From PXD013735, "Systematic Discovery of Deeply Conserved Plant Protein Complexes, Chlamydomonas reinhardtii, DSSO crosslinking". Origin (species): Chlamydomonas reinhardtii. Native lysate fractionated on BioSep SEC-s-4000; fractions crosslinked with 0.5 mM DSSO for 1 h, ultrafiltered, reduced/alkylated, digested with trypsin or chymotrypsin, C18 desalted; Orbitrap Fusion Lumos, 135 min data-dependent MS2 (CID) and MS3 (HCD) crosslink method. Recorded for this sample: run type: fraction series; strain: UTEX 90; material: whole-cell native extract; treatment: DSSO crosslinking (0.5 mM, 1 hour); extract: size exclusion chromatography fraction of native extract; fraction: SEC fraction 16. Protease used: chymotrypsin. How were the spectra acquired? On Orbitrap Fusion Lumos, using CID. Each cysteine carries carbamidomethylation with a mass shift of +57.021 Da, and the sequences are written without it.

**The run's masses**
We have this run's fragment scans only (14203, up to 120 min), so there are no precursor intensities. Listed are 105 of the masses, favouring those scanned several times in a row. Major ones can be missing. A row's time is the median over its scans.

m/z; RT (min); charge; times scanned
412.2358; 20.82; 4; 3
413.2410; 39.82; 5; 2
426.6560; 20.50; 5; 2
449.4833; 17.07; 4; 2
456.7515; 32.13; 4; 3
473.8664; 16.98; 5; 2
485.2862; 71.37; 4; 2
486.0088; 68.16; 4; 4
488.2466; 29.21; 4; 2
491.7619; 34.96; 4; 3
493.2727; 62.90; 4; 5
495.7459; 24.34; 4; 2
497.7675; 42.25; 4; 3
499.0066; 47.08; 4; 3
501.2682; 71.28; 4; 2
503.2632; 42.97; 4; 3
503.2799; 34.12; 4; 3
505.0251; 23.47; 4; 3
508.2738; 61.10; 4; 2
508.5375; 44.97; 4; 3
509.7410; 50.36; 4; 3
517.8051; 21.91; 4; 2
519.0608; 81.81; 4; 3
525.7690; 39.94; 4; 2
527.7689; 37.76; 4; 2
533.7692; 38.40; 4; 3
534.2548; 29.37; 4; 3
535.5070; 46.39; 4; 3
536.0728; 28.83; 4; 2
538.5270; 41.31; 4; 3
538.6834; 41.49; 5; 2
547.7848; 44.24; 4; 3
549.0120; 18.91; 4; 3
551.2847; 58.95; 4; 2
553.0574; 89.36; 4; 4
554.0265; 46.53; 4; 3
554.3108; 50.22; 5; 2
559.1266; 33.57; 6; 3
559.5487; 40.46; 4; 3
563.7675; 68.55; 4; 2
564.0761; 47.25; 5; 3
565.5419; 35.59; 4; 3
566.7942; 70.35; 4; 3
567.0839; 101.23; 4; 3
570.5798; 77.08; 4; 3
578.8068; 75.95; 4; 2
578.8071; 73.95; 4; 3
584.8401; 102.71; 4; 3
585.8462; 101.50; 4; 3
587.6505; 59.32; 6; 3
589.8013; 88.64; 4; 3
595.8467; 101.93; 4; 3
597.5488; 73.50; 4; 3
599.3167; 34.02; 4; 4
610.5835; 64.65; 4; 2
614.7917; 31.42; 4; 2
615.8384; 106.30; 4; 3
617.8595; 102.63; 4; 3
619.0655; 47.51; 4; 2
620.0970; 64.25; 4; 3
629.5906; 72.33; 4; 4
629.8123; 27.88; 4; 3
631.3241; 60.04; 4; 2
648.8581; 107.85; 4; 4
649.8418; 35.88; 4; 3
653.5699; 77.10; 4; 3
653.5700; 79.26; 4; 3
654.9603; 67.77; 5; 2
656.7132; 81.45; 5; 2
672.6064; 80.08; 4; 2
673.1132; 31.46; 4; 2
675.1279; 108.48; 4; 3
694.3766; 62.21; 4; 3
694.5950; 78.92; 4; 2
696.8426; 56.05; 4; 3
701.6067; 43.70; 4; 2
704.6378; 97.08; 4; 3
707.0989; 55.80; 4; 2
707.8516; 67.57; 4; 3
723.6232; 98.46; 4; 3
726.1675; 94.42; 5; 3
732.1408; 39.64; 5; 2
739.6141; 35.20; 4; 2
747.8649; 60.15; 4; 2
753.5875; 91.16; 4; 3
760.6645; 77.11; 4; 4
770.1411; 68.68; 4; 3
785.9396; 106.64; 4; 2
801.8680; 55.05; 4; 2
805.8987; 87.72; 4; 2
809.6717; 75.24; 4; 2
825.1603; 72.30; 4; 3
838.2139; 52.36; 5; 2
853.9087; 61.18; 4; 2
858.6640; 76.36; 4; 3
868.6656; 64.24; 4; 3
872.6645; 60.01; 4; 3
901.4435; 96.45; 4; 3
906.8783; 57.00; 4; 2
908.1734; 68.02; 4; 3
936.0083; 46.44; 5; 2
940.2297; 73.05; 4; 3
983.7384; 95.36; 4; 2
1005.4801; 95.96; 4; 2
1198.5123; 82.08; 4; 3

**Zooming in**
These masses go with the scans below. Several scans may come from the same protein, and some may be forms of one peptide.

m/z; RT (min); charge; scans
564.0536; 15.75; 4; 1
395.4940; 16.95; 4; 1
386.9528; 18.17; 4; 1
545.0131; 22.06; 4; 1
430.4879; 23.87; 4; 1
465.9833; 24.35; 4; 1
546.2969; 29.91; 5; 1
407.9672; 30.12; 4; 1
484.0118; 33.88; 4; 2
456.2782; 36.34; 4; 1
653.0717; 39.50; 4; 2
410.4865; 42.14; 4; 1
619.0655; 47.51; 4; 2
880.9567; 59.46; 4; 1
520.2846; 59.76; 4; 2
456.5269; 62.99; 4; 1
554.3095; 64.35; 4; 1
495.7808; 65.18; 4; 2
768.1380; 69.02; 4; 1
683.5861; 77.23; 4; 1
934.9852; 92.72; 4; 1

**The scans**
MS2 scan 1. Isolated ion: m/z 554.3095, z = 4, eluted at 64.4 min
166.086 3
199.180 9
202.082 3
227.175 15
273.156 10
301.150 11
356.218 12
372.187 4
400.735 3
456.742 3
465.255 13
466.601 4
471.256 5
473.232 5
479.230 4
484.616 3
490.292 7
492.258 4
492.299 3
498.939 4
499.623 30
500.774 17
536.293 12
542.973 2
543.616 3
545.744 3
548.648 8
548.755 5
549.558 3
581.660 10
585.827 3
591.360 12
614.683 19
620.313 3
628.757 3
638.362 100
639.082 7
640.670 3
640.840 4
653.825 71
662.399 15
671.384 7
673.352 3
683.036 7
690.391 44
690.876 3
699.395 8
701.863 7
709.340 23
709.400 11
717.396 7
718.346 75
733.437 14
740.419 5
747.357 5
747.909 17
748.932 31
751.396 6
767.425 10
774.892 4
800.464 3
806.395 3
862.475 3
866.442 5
Suggested sequence: SGGVAVIKVGAATEAELEDRKL via the M+1 peak (90%)
Protein: RuBisCO large subunit-binding protein subunit alpha, chloroplastic (Q42694)
Peak labels:
638.36 y18^3
690.39 y20^3
614.68 y17^3
709.40 y21^3
301.15 b4
581.66 y16^3
273.16 a4
701.86 y13^2
671.38 y19^3
751.40 y14^2
471.26 b6
372.19 b5
202.08 b3
673.35 y12^2
549.56 precursor-H2O^4

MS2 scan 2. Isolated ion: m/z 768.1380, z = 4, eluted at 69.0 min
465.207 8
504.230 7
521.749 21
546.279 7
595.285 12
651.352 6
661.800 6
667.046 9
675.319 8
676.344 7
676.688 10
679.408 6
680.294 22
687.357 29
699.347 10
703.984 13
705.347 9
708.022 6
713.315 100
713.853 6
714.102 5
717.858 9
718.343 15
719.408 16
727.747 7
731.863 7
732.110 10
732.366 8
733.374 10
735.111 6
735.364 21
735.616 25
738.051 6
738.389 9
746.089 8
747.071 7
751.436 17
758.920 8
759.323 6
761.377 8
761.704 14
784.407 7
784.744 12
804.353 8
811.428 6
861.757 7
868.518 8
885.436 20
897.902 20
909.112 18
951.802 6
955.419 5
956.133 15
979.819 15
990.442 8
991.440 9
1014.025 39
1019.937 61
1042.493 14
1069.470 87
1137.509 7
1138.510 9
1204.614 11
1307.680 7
Suggested sequence: KRANDDNDIPIIEARSTDKPGEDPFAAL via the M+1 peak (60%)
Protein: Ribosome biogenesis regulatory protein (CHLRE_01g020950v5, A0A2K3E650), if the peptide is right
Peak labels:
1014.03 y19^2
521.75 b9^2
979.82 b27^3
956.13 b26^3
1042.49 b9
465.21 b8^2

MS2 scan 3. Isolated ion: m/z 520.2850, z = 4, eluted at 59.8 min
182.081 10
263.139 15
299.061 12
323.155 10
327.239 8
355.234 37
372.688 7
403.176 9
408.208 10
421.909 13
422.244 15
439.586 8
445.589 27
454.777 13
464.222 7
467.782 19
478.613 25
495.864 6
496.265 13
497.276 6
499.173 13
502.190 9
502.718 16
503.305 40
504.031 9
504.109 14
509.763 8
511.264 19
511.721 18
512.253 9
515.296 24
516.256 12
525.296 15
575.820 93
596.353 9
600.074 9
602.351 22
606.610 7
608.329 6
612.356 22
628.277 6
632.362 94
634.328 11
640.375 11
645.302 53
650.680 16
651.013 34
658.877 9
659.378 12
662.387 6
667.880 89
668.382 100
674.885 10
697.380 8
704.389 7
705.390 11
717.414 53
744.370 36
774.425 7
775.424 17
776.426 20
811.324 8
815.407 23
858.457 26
Suggested sequence: KGGCLEVALTDLRGKSRAF (99%)
Protein: alcohol dehydrogenase (adhE, Q1RS84)
Peak labels:
668.38 y12^2 isotope
632.36 y11^2
575.82 y10^2
667.88 y12^2
717.41 y13^2
645.30 b6
744.37 b7
651.01 y18^3 isotope
445.59 y12^3
478.61 y13^3
815.41 b8
467.78 y8^2
650.68 y18^3
525.30 y9^2
422.24 y11^3 isotope
421.91 y11^3
659.38 y12-H2O^2 isotope
516.26 b5
323.16 b6^2
408.21 b8^2
403.18 b4
658.88 y12-H2O^2
372.69 b7^2
628.28 b6-NH3

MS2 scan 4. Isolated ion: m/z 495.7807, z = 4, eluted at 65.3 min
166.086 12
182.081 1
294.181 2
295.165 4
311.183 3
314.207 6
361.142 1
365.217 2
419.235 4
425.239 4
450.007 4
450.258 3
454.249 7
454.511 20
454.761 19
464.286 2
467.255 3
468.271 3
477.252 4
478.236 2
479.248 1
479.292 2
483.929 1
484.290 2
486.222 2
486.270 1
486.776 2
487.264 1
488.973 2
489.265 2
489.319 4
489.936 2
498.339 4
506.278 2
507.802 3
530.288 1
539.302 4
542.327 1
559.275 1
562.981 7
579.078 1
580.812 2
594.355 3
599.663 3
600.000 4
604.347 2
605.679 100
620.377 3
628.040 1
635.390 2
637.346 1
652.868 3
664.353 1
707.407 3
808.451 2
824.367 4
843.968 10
Suggested sequence: HRLQGAVPAETISGVVAKF (90%)
Protein: TOG domain-containing protein (CHLRE_14g633750v5, A0A2K3CZ10)
Peak labels:
605.68 b18^3
166.09 y1
843.97 b17^2
454.25 b13^3
562.98 b17^3
425.24 b12^3
539.30 b16^3
707.41 y7
620.38 y6
294.18 y2
506.28 b15^3
580.81 b11^2
808.45 b16^2
464.29 y4
365.22 y3
530.29 b10^2

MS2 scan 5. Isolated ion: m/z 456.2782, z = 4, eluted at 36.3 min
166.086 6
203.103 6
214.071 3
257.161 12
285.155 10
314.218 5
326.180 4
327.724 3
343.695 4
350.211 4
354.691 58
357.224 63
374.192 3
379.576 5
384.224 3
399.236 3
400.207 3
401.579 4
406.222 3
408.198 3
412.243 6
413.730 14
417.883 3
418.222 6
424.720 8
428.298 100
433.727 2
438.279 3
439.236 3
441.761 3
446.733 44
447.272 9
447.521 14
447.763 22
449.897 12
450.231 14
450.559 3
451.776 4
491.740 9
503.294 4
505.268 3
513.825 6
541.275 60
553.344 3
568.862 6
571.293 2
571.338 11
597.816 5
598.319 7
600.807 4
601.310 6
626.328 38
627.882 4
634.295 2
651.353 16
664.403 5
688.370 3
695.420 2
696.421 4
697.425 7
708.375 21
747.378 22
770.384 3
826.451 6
Suggested sequence: no reliable match

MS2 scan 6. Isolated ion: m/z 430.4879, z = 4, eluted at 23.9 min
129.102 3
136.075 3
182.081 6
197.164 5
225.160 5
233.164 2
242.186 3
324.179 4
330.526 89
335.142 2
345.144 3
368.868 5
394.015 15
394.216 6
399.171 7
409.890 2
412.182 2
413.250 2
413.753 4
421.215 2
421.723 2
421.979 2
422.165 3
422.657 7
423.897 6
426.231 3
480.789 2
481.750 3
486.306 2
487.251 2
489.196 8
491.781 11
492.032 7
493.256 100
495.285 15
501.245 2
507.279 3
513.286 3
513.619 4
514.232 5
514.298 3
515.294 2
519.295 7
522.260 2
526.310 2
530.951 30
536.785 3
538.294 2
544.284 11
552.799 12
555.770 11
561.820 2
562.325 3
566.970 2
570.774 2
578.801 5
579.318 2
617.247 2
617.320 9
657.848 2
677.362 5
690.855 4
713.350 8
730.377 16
Suggested sequence: KLPFEDARPQRKAY (99%)
Protein: Large ribosomal subunit protein bL28c (CHLRE_06g265800v5, A8HWS8)
Peak labels:
493.26 y12^3
330.53 y8^3
530.95 y13^3
730.38 b6
495.29 y8^2
552.80 y9^2
544.28 y9-NH3^2
617.32 y10^2
713.35 b6-NH3
489.20 internal PFED
182.08 y1
368.87 y9^3
225.16 b2-NH3
690.86 y11^2
513.62 b13^3 isotope
426.23 precursor-NH3^4
242.19 b2
513.29 b13^3
136.08 Y immonium
487.25 internal LPFE
486.31 b4

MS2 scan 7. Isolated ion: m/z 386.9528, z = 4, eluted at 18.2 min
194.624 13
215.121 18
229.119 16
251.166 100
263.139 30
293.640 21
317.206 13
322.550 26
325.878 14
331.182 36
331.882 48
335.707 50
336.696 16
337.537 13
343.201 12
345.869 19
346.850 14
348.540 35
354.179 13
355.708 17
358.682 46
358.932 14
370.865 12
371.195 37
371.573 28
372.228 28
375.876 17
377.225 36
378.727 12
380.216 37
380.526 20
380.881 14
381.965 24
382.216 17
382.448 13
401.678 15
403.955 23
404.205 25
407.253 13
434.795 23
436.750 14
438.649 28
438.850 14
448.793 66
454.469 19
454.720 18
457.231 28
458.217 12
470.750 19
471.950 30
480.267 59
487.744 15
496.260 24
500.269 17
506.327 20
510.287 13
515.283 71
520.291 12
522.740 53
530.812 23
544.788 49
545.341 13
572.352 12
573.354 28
Suggested sequence: RYHESELEGRRL (99%)
Protein: Gbp1p (GBP1, Q39568)
Peak labels:
251.17 y4^2
480.27 y8^2
522.74 b8^2
544.79 y9^2
457.23 b3
372.23 y6^2
293.64 b4^2
229.12 b3^2
401.68 b6^2
436.75 y7^2
382.45 precursor-H2O^4
458.22 b7^2

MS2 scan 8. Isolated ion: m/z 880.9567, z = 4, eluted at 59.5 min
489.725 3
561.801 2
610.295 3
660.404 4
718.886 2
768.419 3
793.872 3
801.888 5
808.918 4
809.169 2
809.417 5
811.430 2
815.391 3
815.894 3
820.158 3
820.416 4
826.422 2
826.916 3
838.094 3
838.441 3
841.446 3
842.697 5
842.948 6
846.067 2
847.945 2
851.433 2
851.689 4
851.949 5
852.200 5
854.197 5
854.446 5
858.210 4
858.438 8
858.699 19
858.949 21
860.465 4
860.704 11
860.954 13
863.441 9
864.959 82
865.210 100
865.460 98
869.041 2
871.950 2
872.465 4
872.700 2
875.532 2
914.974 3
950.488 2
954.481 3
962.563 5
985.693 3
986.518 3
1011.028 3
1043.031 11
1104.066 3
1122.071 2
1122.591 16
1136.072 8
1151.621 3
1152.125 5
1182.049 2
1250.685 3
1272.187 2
Suggested sequence: SAM(ox)GRRSSELGAPQSAIIAANWKCSSKTLRSIA (90%)
Protein: Fe-assimilating protein 1 (h43, Q9LD42)
Peak labels:
865.21 precursor-CH4SO^4 isotope
865.46 precursor-CH4SO^4 2nd isotope
864.96 precursor-CH4SO^4
1122.59 y10
1043.03 b21^2
1136.07 b22^2
858.44 b17^2
962.56 y9
1152.13 y21^2 isotope
801.89 b16^2
660.40 y6
954.48 b27^3
1250.69 y11
610.30 b12^2
914.97 b18^2
838.44 y15-NH3^2
1151.62 y21^2
489.73 b9^2
841.45 y31^4
950.49 b19^2
875.53 y8
561.80 y10^2
1272.19 y24^2
811.43 y14^2
718.89 y12^2

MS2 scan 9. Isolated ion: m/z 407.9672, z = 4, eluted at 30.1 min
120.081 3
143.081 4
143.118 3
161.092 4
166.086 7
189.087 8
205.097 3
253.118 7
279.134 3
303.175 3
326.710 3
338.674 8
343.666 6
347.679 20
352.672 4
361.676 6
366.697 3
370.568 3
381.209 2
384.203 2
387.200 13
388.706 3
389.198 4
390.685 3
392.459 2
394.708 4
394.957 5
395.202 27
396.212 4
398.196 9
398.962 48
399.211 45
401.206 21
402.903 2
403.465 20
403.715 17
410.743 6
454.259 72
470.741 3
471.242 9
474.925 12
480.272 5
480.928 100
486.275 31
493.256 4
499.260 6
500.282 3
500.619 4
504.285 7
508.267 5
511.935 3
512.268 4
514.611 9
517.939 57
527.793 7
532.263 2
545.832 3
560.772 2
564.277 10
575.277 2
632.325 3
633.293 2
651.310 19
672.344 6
Suggested sequence: STGKNSFSGLARRTF (90%)
Protein: Fe-assimilating protein 1 (h43, Q9LD42)
Peak labels:
480.93 y13^3
454.26 y8^2
403.47 precursor-H2O^4
403.72 precursor-NH3^4
387.20 internal GKNS
514.61 y14^3
189.09 b2
166.09 y1
527.79 y9^2
410.74 y7^2
361.68 b7^2
352.67 b7-H2O^2
161.09 a2
279.13 b6-H2O^2
303.18 y8^3
120.08 F immonium
575.28 b6
381.21 y10^3

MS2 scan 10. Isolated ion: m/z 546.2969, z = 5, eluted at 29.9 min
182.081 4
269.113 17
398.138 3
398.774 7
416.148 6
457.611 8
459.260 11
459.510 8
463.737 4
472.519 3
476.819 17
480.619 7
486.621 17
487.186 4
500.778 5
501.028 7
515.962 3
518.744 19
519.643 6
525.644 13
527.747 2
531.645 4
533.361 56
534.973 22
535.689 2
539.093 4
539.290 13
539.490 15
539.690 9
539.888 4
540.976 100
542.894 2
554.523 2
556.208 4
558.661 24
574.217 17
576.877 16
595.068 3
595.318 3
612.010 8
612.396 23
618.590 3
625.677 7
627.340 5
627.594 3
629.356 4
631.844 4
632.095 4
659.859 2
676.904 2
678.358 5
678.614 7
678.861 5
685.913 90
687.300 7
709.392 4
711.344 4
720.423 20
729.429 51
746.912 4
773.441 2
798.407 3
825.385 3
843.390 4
Suggested sequence: QQVRSENPDKKVTELGSKVRDKW (60%)
Protein: HMG box domain-containing protein (CHLRE_16g672300v5, A8J3F0), if the peptide is right
Peak labels:
558.66 y14^3
518.74 b9-H2O^2
629.36 y16^3
711.34 b6-NH3
709.39 y12^2
825.39 b7-NH3
515.96 y13^3
527.75 b9^2
659.86 y11^2
542.89 precursor-NH3^5
773.44 y13^2

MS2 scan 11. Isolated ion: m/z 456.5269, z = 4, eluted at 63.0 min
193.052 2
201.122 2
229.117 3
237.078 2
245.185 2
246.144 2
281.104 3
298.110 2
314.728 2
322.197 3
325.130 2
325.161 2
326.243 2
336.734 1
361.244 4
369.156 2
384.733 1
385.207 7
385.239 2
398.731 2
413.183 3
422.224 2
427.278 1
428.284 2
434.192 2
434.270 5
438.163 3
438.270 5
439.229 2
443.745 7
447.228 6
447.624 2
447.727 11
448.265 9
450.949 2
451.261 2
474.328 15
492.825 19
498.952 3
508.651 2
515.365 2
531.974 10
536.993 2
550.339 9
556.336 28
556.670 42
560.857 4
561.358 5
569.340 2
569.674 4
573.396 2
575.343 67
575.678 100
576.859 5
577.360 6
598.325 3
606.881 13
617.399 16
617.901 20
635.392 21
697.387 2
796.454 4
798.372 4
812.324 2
Suggested sequence: VGGSTRIPAVQEIVRKL (90%)
Protein: Uncharacterized protein (CHLRE_06g250100v5, A8HYV3)
Peak labels:
575.68 y16^3 isotope
575.34 y16^3
556.67 y15^3 isotope
556.34 y15^3
577.36 y10^2 isotope
576.86 y10^2
434.27 y7-H2O^2
598.33 b12^2
314.73 y5^2
515.37 y4

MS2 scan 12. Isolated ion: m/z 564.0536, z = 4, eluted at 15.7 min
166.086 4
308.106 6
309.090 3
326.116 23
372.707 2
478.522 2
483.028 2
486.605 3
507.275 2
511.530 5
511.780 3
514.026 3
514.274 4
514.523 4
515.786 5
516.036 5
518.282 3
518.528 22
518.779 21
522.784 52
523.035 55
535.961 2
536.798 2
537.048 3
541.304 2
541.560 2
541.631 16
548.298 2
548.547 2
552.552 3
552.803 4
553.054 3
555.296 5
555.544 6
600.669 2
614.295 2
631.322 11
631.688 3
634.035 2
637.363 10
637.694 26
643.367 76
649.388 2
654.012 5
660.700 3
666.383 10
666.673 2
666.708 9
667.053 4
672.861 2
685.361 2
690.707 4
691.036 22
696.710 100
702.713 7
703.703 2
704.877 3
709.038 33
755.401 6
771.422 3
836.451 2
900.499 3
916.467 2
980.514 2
Suggested sequence: KKVCDLTGKKRNKANSVCF (90%)
Protein: Large ribosomal subunit protein bL28c (CHLRE_06g265800v5, A8HWS8)
Peak labels:
696.71 b18^3
643.37 b17^3
709.04 y18^3
326.12 y2
541.63 y14^3
631.32 b5
308.11 y2-H2O
755.40 y13^2
515.79 b9^2
166.09 y1
704.88 y12^2
507.28 b9-NH3^2
372.71 b6^2
614.30 b5-NH3

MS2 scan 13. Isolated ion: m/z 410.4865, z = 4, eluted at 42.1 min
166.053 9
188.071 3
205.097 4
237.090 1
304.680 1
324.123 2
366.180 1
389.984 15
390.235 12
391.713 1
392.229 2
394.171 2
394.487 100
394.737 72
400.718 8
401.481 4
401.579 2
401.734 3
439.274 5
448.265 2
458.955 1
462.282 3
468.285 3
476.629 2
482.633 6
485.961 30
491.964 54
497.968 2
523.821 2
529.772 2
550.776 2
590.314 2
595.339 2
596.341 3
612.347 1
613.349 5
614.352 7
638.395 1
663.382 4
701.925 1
Suggested sequence: SYKKVAAAVKGVLSAM(ox) (65%)
Protein: Fe-assimilating protein 1 (h43, Q9LD42), if the peptide is right
Peak labels:
394.49 precursor-CH4SO^4
394.74 precursor-CH4SO^4 isotope
491.96 b15^3
166.05 y1
439.27 b13^3
468.29 b14^3
401.58 b12^3
523.82 b10^2
324.12 y3
237.09 y2
701.93 b14^2

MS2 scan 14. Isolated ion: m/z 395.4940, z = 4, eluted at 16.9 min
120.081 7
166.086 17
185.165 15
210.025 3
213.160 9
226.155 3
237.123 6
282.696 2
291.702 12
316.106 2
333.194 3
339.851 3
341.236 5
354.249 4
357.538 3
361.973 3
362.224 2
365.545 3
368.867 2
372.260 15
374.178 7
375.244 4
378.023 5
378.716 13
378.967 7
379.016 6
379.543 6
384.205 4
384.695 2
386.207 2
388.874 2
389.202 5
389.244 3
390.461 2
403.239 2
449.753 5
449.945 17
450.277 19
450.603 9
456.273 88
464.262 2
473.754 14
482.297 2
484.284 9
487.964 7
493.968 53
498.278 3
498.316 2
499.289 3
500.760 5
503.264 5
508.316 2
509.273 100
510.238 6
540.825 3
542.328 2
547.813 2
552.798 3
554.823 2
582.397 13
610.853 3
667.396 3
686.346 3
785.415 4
Suggested sequence: VLNEKGEKVPLPKK (99%)
Protein: ATP synthase subunit beta, mitochondrial (ATP2, P38482)
Peak labels:
456.27 y12^3
493.97 y13^3
185.17 a2
372.26 y3
582.40 y5
291.70 y5^2
213.16 b2
449.75 b8^2
341.24 y6^2
375.24 y10^3
354.25 y3-H2O
333.19 b9^3
365.55 b10^3
499.29 b9^2
226.16 internal PK
403.24 b11^3
498.32 y9^2
547.81 b10^2

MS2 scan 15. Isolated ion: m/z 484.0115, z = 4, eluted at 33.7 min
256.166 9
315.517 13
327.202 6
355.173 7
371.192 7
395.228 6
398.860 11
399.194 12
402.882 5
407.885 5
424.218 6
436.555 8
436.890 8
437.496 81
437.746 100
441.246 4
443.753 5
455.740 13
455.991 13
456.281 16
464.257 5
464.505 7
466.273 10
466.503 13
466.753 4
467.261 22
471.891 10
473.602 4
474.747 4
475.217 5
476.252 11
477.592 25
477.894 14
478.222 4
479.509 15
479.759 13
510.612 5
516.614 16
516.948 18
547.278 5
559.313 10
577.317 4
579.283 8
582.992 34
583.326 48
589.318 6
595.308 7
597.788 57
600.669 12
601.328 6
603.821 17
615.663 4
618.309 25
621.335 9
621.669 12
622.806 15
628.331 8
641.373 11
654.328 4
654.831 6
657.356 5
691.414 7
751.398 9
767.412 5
Suggested sequence: ADAKEIVFDQESRRRL (99%)
Protein: RuBisCO large subunit-binding protein subunit alpha, chloroplastic (Q42694)
Peak labels:
437.75 y14^4 isotope
437.50 y14^4
583.33 y14^3 isotope
582.99 y14^3
516.95 y12^3 isotope
603.82 y9^2
516.61 y12^3
479.51 precursor-H2O^4
479.76 precursor-NH3^4
315.52 y7^3
621.67 y15^3 isotope
559.31 y13^3
621.34 y15^3
628.33 b6
595.31 y9-NH3^2
402.88 y9^3
464.26 y7-NH3^2
473.60 y11^3

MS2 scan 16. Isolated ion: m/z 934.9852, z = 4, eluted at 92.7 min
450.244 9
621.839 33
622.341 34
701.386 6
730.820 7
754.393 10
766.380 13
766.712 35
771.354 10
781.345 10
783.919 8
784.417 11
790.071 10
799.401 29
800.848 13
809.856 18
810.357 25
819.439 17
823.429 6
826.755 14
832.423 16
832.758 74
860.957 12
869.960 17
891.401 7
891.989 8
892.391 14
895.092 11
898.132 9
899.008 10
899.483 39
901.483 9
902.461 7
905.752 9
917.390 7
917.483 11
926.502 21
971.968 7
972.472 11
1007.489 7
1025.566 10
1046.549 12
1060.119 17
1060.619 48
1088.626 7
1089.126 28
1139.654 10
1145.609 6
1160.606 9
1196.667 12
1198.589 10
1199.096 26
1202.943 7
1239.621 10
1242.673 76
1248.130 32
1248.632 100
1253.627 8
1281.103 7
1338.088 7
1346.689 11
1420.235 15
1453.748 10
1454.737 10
Suggested sequence: SGPTVHFVDEEFDTGPILAQRVVPVFPTDTPKQL (90%)
Protein: phosphoribosylglycinamide formyltransferase 1 (CHLRE_12g550700v5, A0A2K3D664)
Peak labels:
1242.67 y11
899.48 y8
622.34 y11^2 isotope
621.84 y11^2
1248.13 b23^2
799.40 b22^3
1199.10 b22^2 isotope
810.36 b15^2 isotope
809.86 b15^2
1060.12 y19^2
832.42 b23^3
800.85 b15-H2O^2
766.38 b21^3
1046.55 y9
1196.67 y22^2
784.42 y7-H2O
1239.62 b23-NH3^2
1198.59 b22^2
781.35 b14^2
450.24 y8^2
730.82 b13^2
1088.63 y20^2
1145.61 y10
701.39 y6

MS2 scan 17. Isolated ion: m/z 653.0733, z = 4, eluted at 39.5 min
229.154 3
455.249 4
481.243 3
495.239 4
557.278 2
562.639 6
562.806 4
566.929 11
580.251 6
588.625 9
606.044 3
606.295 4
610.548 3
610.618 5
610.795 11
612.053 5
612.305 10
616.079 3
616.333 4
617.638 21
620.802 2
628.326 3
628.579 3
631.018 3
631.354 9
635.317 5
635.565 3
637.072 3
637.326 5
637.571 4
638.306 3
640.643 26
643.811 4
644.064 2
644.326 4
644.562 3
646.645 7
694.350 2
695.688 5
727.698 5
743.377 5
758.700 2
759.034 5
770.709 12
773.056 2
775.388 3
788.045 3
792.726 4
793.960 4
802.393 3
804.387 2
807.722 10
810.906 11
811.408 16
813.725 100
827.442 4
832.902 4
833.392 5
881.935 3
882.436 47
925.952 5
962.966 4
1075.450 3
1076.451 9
Suggested sequence: AVEETRM(ox)GVAEDKVVKNHFASEF (70%)
Protein: alcohol dehydrogenase (adhE, Q1RS84), if the peptide is right
Peak labels:
813.73 y21^3
811.41 y14^2 isotope
770.71 y20^3
810.91 y14^2
727.70 y19^3
637.33 precursor-CH4SO^4 isotope
635.32 y22^4
743.38 b20^3
495.24 b9^2
637.07 precursor-CH4SO^4
635.57 y22^4 isotope
610.55 y21^4
775.39 y13^2
802.39 y14-NH3^2

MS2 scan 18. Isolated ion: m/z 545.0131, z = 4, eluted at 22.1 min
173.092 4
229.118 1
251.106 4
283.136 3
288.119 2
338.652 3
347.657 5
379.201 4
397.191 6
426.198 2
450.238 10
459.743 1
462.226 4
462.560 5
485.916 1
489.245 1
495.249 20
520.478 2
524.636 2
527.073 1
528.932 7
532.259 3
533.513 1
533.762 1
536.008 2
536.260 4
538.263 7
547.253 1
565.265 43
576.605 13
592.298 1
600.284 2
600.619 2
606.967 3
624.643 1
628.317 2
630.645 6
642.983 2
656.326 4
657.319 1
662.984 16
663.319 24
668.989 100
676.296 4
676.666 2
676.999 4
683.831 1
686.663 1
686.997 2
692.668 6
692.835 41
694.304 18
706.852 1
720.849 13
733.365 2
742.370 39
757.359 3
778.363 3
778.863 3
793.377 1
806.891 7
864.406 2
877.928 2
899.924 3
Suggested sequence: TADAAAACKRPAAEVEDAKTM (99%)
Protein: Fe-assimilating protein 1 (h43, Q9LD42)
Peak labels:
668.99 y19^3
565.27 y5
692.84 b14^2
742.37 b15^2
495.25 b15^3
694.30 y6
576.61 b17^3
450.24 y4
538.26 b16^3
806.89 b16^2
692.67 y20^3
397.19 y7^2
630.65 y18^3
347.66 y6^2
462.56 b14^3 isotope
173.09 b2
676.30 y6-H2O
462.23 b14^3
379.20 y3
677.00 b20^3 isotope
251.11 y2
899.92 b18^2
606.97 y17^3
283.14 y5^2
338.65 y6-H2O^2
676.67 b20^3
288.12 b3
733.37 b15-H2O^2
600.62 b18^3 isotope
642.98 b19^3
864.41 b17^2
628.32 b13^2
600.28 b18^3
683.83 b14-H2O^2
547.25 y5-H2O
793.38 y7
229.12 internal EV

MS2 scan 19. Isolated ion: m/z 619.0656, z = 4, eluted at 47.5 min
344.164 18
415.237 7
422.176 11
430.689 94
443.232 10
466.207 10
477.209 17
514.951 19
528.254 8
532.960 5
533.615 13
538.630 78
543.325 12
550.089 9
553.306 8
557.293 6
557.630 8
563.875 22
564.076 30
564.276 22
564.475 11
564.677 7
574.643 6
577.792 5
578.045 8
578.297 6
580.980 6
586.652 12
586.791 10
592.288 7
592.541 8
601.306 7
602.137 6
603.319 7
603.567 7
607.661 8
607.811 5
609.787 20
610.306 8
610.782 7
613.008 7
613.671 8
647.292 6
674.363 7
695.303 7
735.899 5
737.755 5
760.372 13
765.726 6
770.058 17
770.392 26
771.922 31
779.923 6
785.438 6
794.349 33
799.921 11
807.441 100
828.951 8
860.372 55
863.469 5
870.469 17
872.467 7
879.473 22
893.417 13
Suggested sequence: KRLDQAGRLVFEEAPGQHM(ox)QF (60%)
Protein: Palmitoyl-protein thioesterase 1 (CHLRE_16g678213v5, A0A2K3CVV7), if the peptide is right
Peak labels:
807.44 b14^2
430.69 y7^2
538.63 b14^3
860.37 y7
771.92 b13^2
770.39 b20^3 isotope
514.95 b13^3
770.06 b20^3
422.18 y7-NH3^2
466.21 y8^2

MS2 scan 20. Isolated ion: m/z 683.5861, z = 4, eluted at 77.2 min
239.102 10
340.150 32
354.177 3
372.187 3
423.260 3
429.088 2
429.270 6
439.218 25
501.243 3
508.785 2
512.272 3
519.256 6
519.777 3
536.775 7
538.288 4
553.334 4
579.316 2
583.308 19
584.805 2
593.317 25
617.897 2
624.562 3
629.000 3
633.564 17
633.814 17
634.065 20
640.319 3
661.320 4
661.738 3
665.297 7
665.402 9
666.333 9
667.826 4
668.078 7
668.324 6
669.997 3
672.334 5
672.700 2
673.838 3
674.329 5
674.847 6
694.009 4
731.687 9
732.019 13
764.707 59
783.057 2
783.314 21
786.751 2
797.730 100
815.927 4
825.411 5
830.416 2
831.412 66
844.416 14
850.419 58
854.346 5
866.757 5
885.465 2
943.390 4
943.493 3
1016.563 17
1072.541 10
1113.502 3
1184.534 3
Suggested sequence: TWRELKDM(ox)FAEVGGVDRADVVTGY via the M+1 peak (55%)
Protein: Gbp1p (GBP1, Q39568), if the peptide is right
Peak labels:
797.73 b21^3
831.41 b22^3
764.71 b20^3
850.42 b23^3
340.15 y3
439.22 y4
732.02 b19^3 isotope
239.10 y2
731.69 b19^3
538.29 y5

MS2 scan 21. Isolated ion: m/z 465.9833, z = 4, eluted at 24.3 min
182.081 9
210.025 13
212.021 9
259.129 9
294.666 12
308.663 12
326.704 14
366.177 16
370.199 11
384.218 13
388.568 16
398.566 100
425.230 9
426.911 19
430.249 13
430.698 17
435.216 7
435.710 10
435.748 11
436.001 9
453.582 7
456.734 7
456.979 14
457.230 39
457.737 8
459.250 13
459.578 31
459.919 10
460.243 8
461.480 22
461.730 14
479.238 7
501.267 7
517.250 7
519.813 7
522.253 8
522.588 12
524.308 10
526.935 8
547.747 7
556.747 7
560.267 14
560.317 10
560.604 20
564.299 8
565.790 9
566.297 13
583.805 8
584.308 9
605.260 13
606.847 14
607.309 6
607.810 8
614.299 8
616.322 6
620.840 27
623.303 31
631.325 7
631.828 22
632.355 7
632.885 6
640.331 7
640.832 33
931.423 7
Suggested sequence: HLHEVDEAYN(deam)KIKTY (99%)
Protein: Fe-assimilating protein 1 (h43, Q9LD42)
Peak labels:
623.30 y10^2
461.48 precursor-H2O^4
430.70 b7^2
366.18 b6^2
326.70 y5^2
461.73 precursor-NH3^4
566.30 y9^2 isotope
605.26 b10^2
384.22 y6^2
308.66 b5^2
370.20 b3-H2O
524.31 y4
182.08 y1
565.79 y9^2
259.13 b4^2
526.94 b13^3
614.30 y10-H2O^2
501.27 y8^2
547.75 b9^2
517.25 b4
931.42 b8
616.32 b5

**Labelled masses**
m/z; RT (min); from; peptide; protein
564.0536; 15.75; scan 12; KKVCDLTGKKRNKANSVCF; Large ribosomal subunit protein bL28c (A8HWS8)
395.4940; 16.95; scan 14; VLNEKGEKVPLPKK; ATP2
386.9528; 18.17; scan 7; RYHESELEGRRL; GBP1
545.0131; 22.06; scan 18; TADAAAACKRPAAEVEDAKTM; h43
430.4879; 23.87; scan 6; KLPFEDARPQRKAY; Large ribosomal subunit protein bL28c (A8HWS8)
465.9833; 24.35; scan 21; HLHEVDEAYN(deam)KIKTY; h43
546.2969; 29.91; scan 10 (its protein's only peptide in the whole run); QQVRSENPDKKVTELGSKVRDKW (uncertain); HMG box domain-containing protein (A8J3F0), if the peptide is right (rests on one peptide)
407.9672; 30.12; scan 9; STGKNSFSGLARRTF; h43
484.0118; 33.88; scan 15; ADAKEIVFDQESRRRL; RuBisCO large subunit-binding protein subunit alpha, chloroplastic (Q42694)
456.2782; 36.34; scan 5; unknown; -
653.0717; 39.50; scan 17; AVEETRM(ox)GVAEDKVVKNHFASEF (uncertain); adhE, if the peptide is right
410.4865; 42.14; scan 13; SYKKVAAAVKGVLSAM(ox) (uncertain); h43, if the peptide is right
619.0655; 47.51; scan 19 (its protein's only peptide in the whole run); KRLDQAGRLVFEEAPGQHM(ox)QF (uncertain); Palmitoyl-protein thioesterase 1 (A0A2K3CVV7), if the peptide is right (rests on one peptide)
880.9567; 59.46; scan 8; SAM(ox)GRRSSELGAPQSAIIAANWKCSSKTLRSIA; h43
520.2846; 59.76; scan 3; KGGCLEVALTDLRGKSRAF; adhE
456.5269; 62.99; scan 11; VGGSTRIPAVQEIVRKL; Uncharacterized protein (A8HYV3)
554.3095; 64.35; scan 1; SGGVAVIKVGAATEAELEDRKL via the M+1 peak; RuBisCO large subunit-binding protein subunit alpha, chloroplastic (Q42694)
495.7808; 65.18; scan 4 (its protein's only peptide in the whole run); HRLQGAVPAETISGVVAKF; TOG domain-containing protein (A0A2K3CZ10) (rests on one peptide)
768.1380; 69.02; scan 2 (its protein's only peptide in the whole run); KRANDDNDIPIIEARSTDKPGEDPFAAL via the M+1 peak (uncertain); Ribosome biogenesis regulatory protein (A0A2K3E650), if the peptide is right (rests on one peptide)
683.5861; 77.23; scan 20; TWRELKDM(ox)FAEVGGVDRADVVTGY via the M+1 peak (uncertain); GBP1, if the peptide is right
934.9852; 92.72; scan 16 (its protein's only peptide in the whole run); SGPTVHFVDEEFDTGPILAQRVVPVFPTDTPKQL; phosphoribosylglycinamide formyltransferase 1 (A0A2K3D664) (rests on one peptide)

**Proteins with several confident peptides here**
- Scans 1 and 15: 2 peptides of RuBisCO large subunit-binding protein subunit alpha, chloroplastic (Q42694). These scans cover residues 34-49 and 406-427 of its 580 residues.
- Scans 6 and 12: 2 peptides of Large ribosomal subunit protein bL28c (CHLRE_06g265800v5, A8HWS8). These scans cover residues 34-52 and 109-122 of its 195 residues.
- Scans 8, 9, 18 and 21: 4 peptides of Fe-assimilating protein 1 (h43, Q9LD42). These scans cover residues 66-80, 137-151, 262-282 and 330-362 of its 362 residues. Scan 13 may belong here too.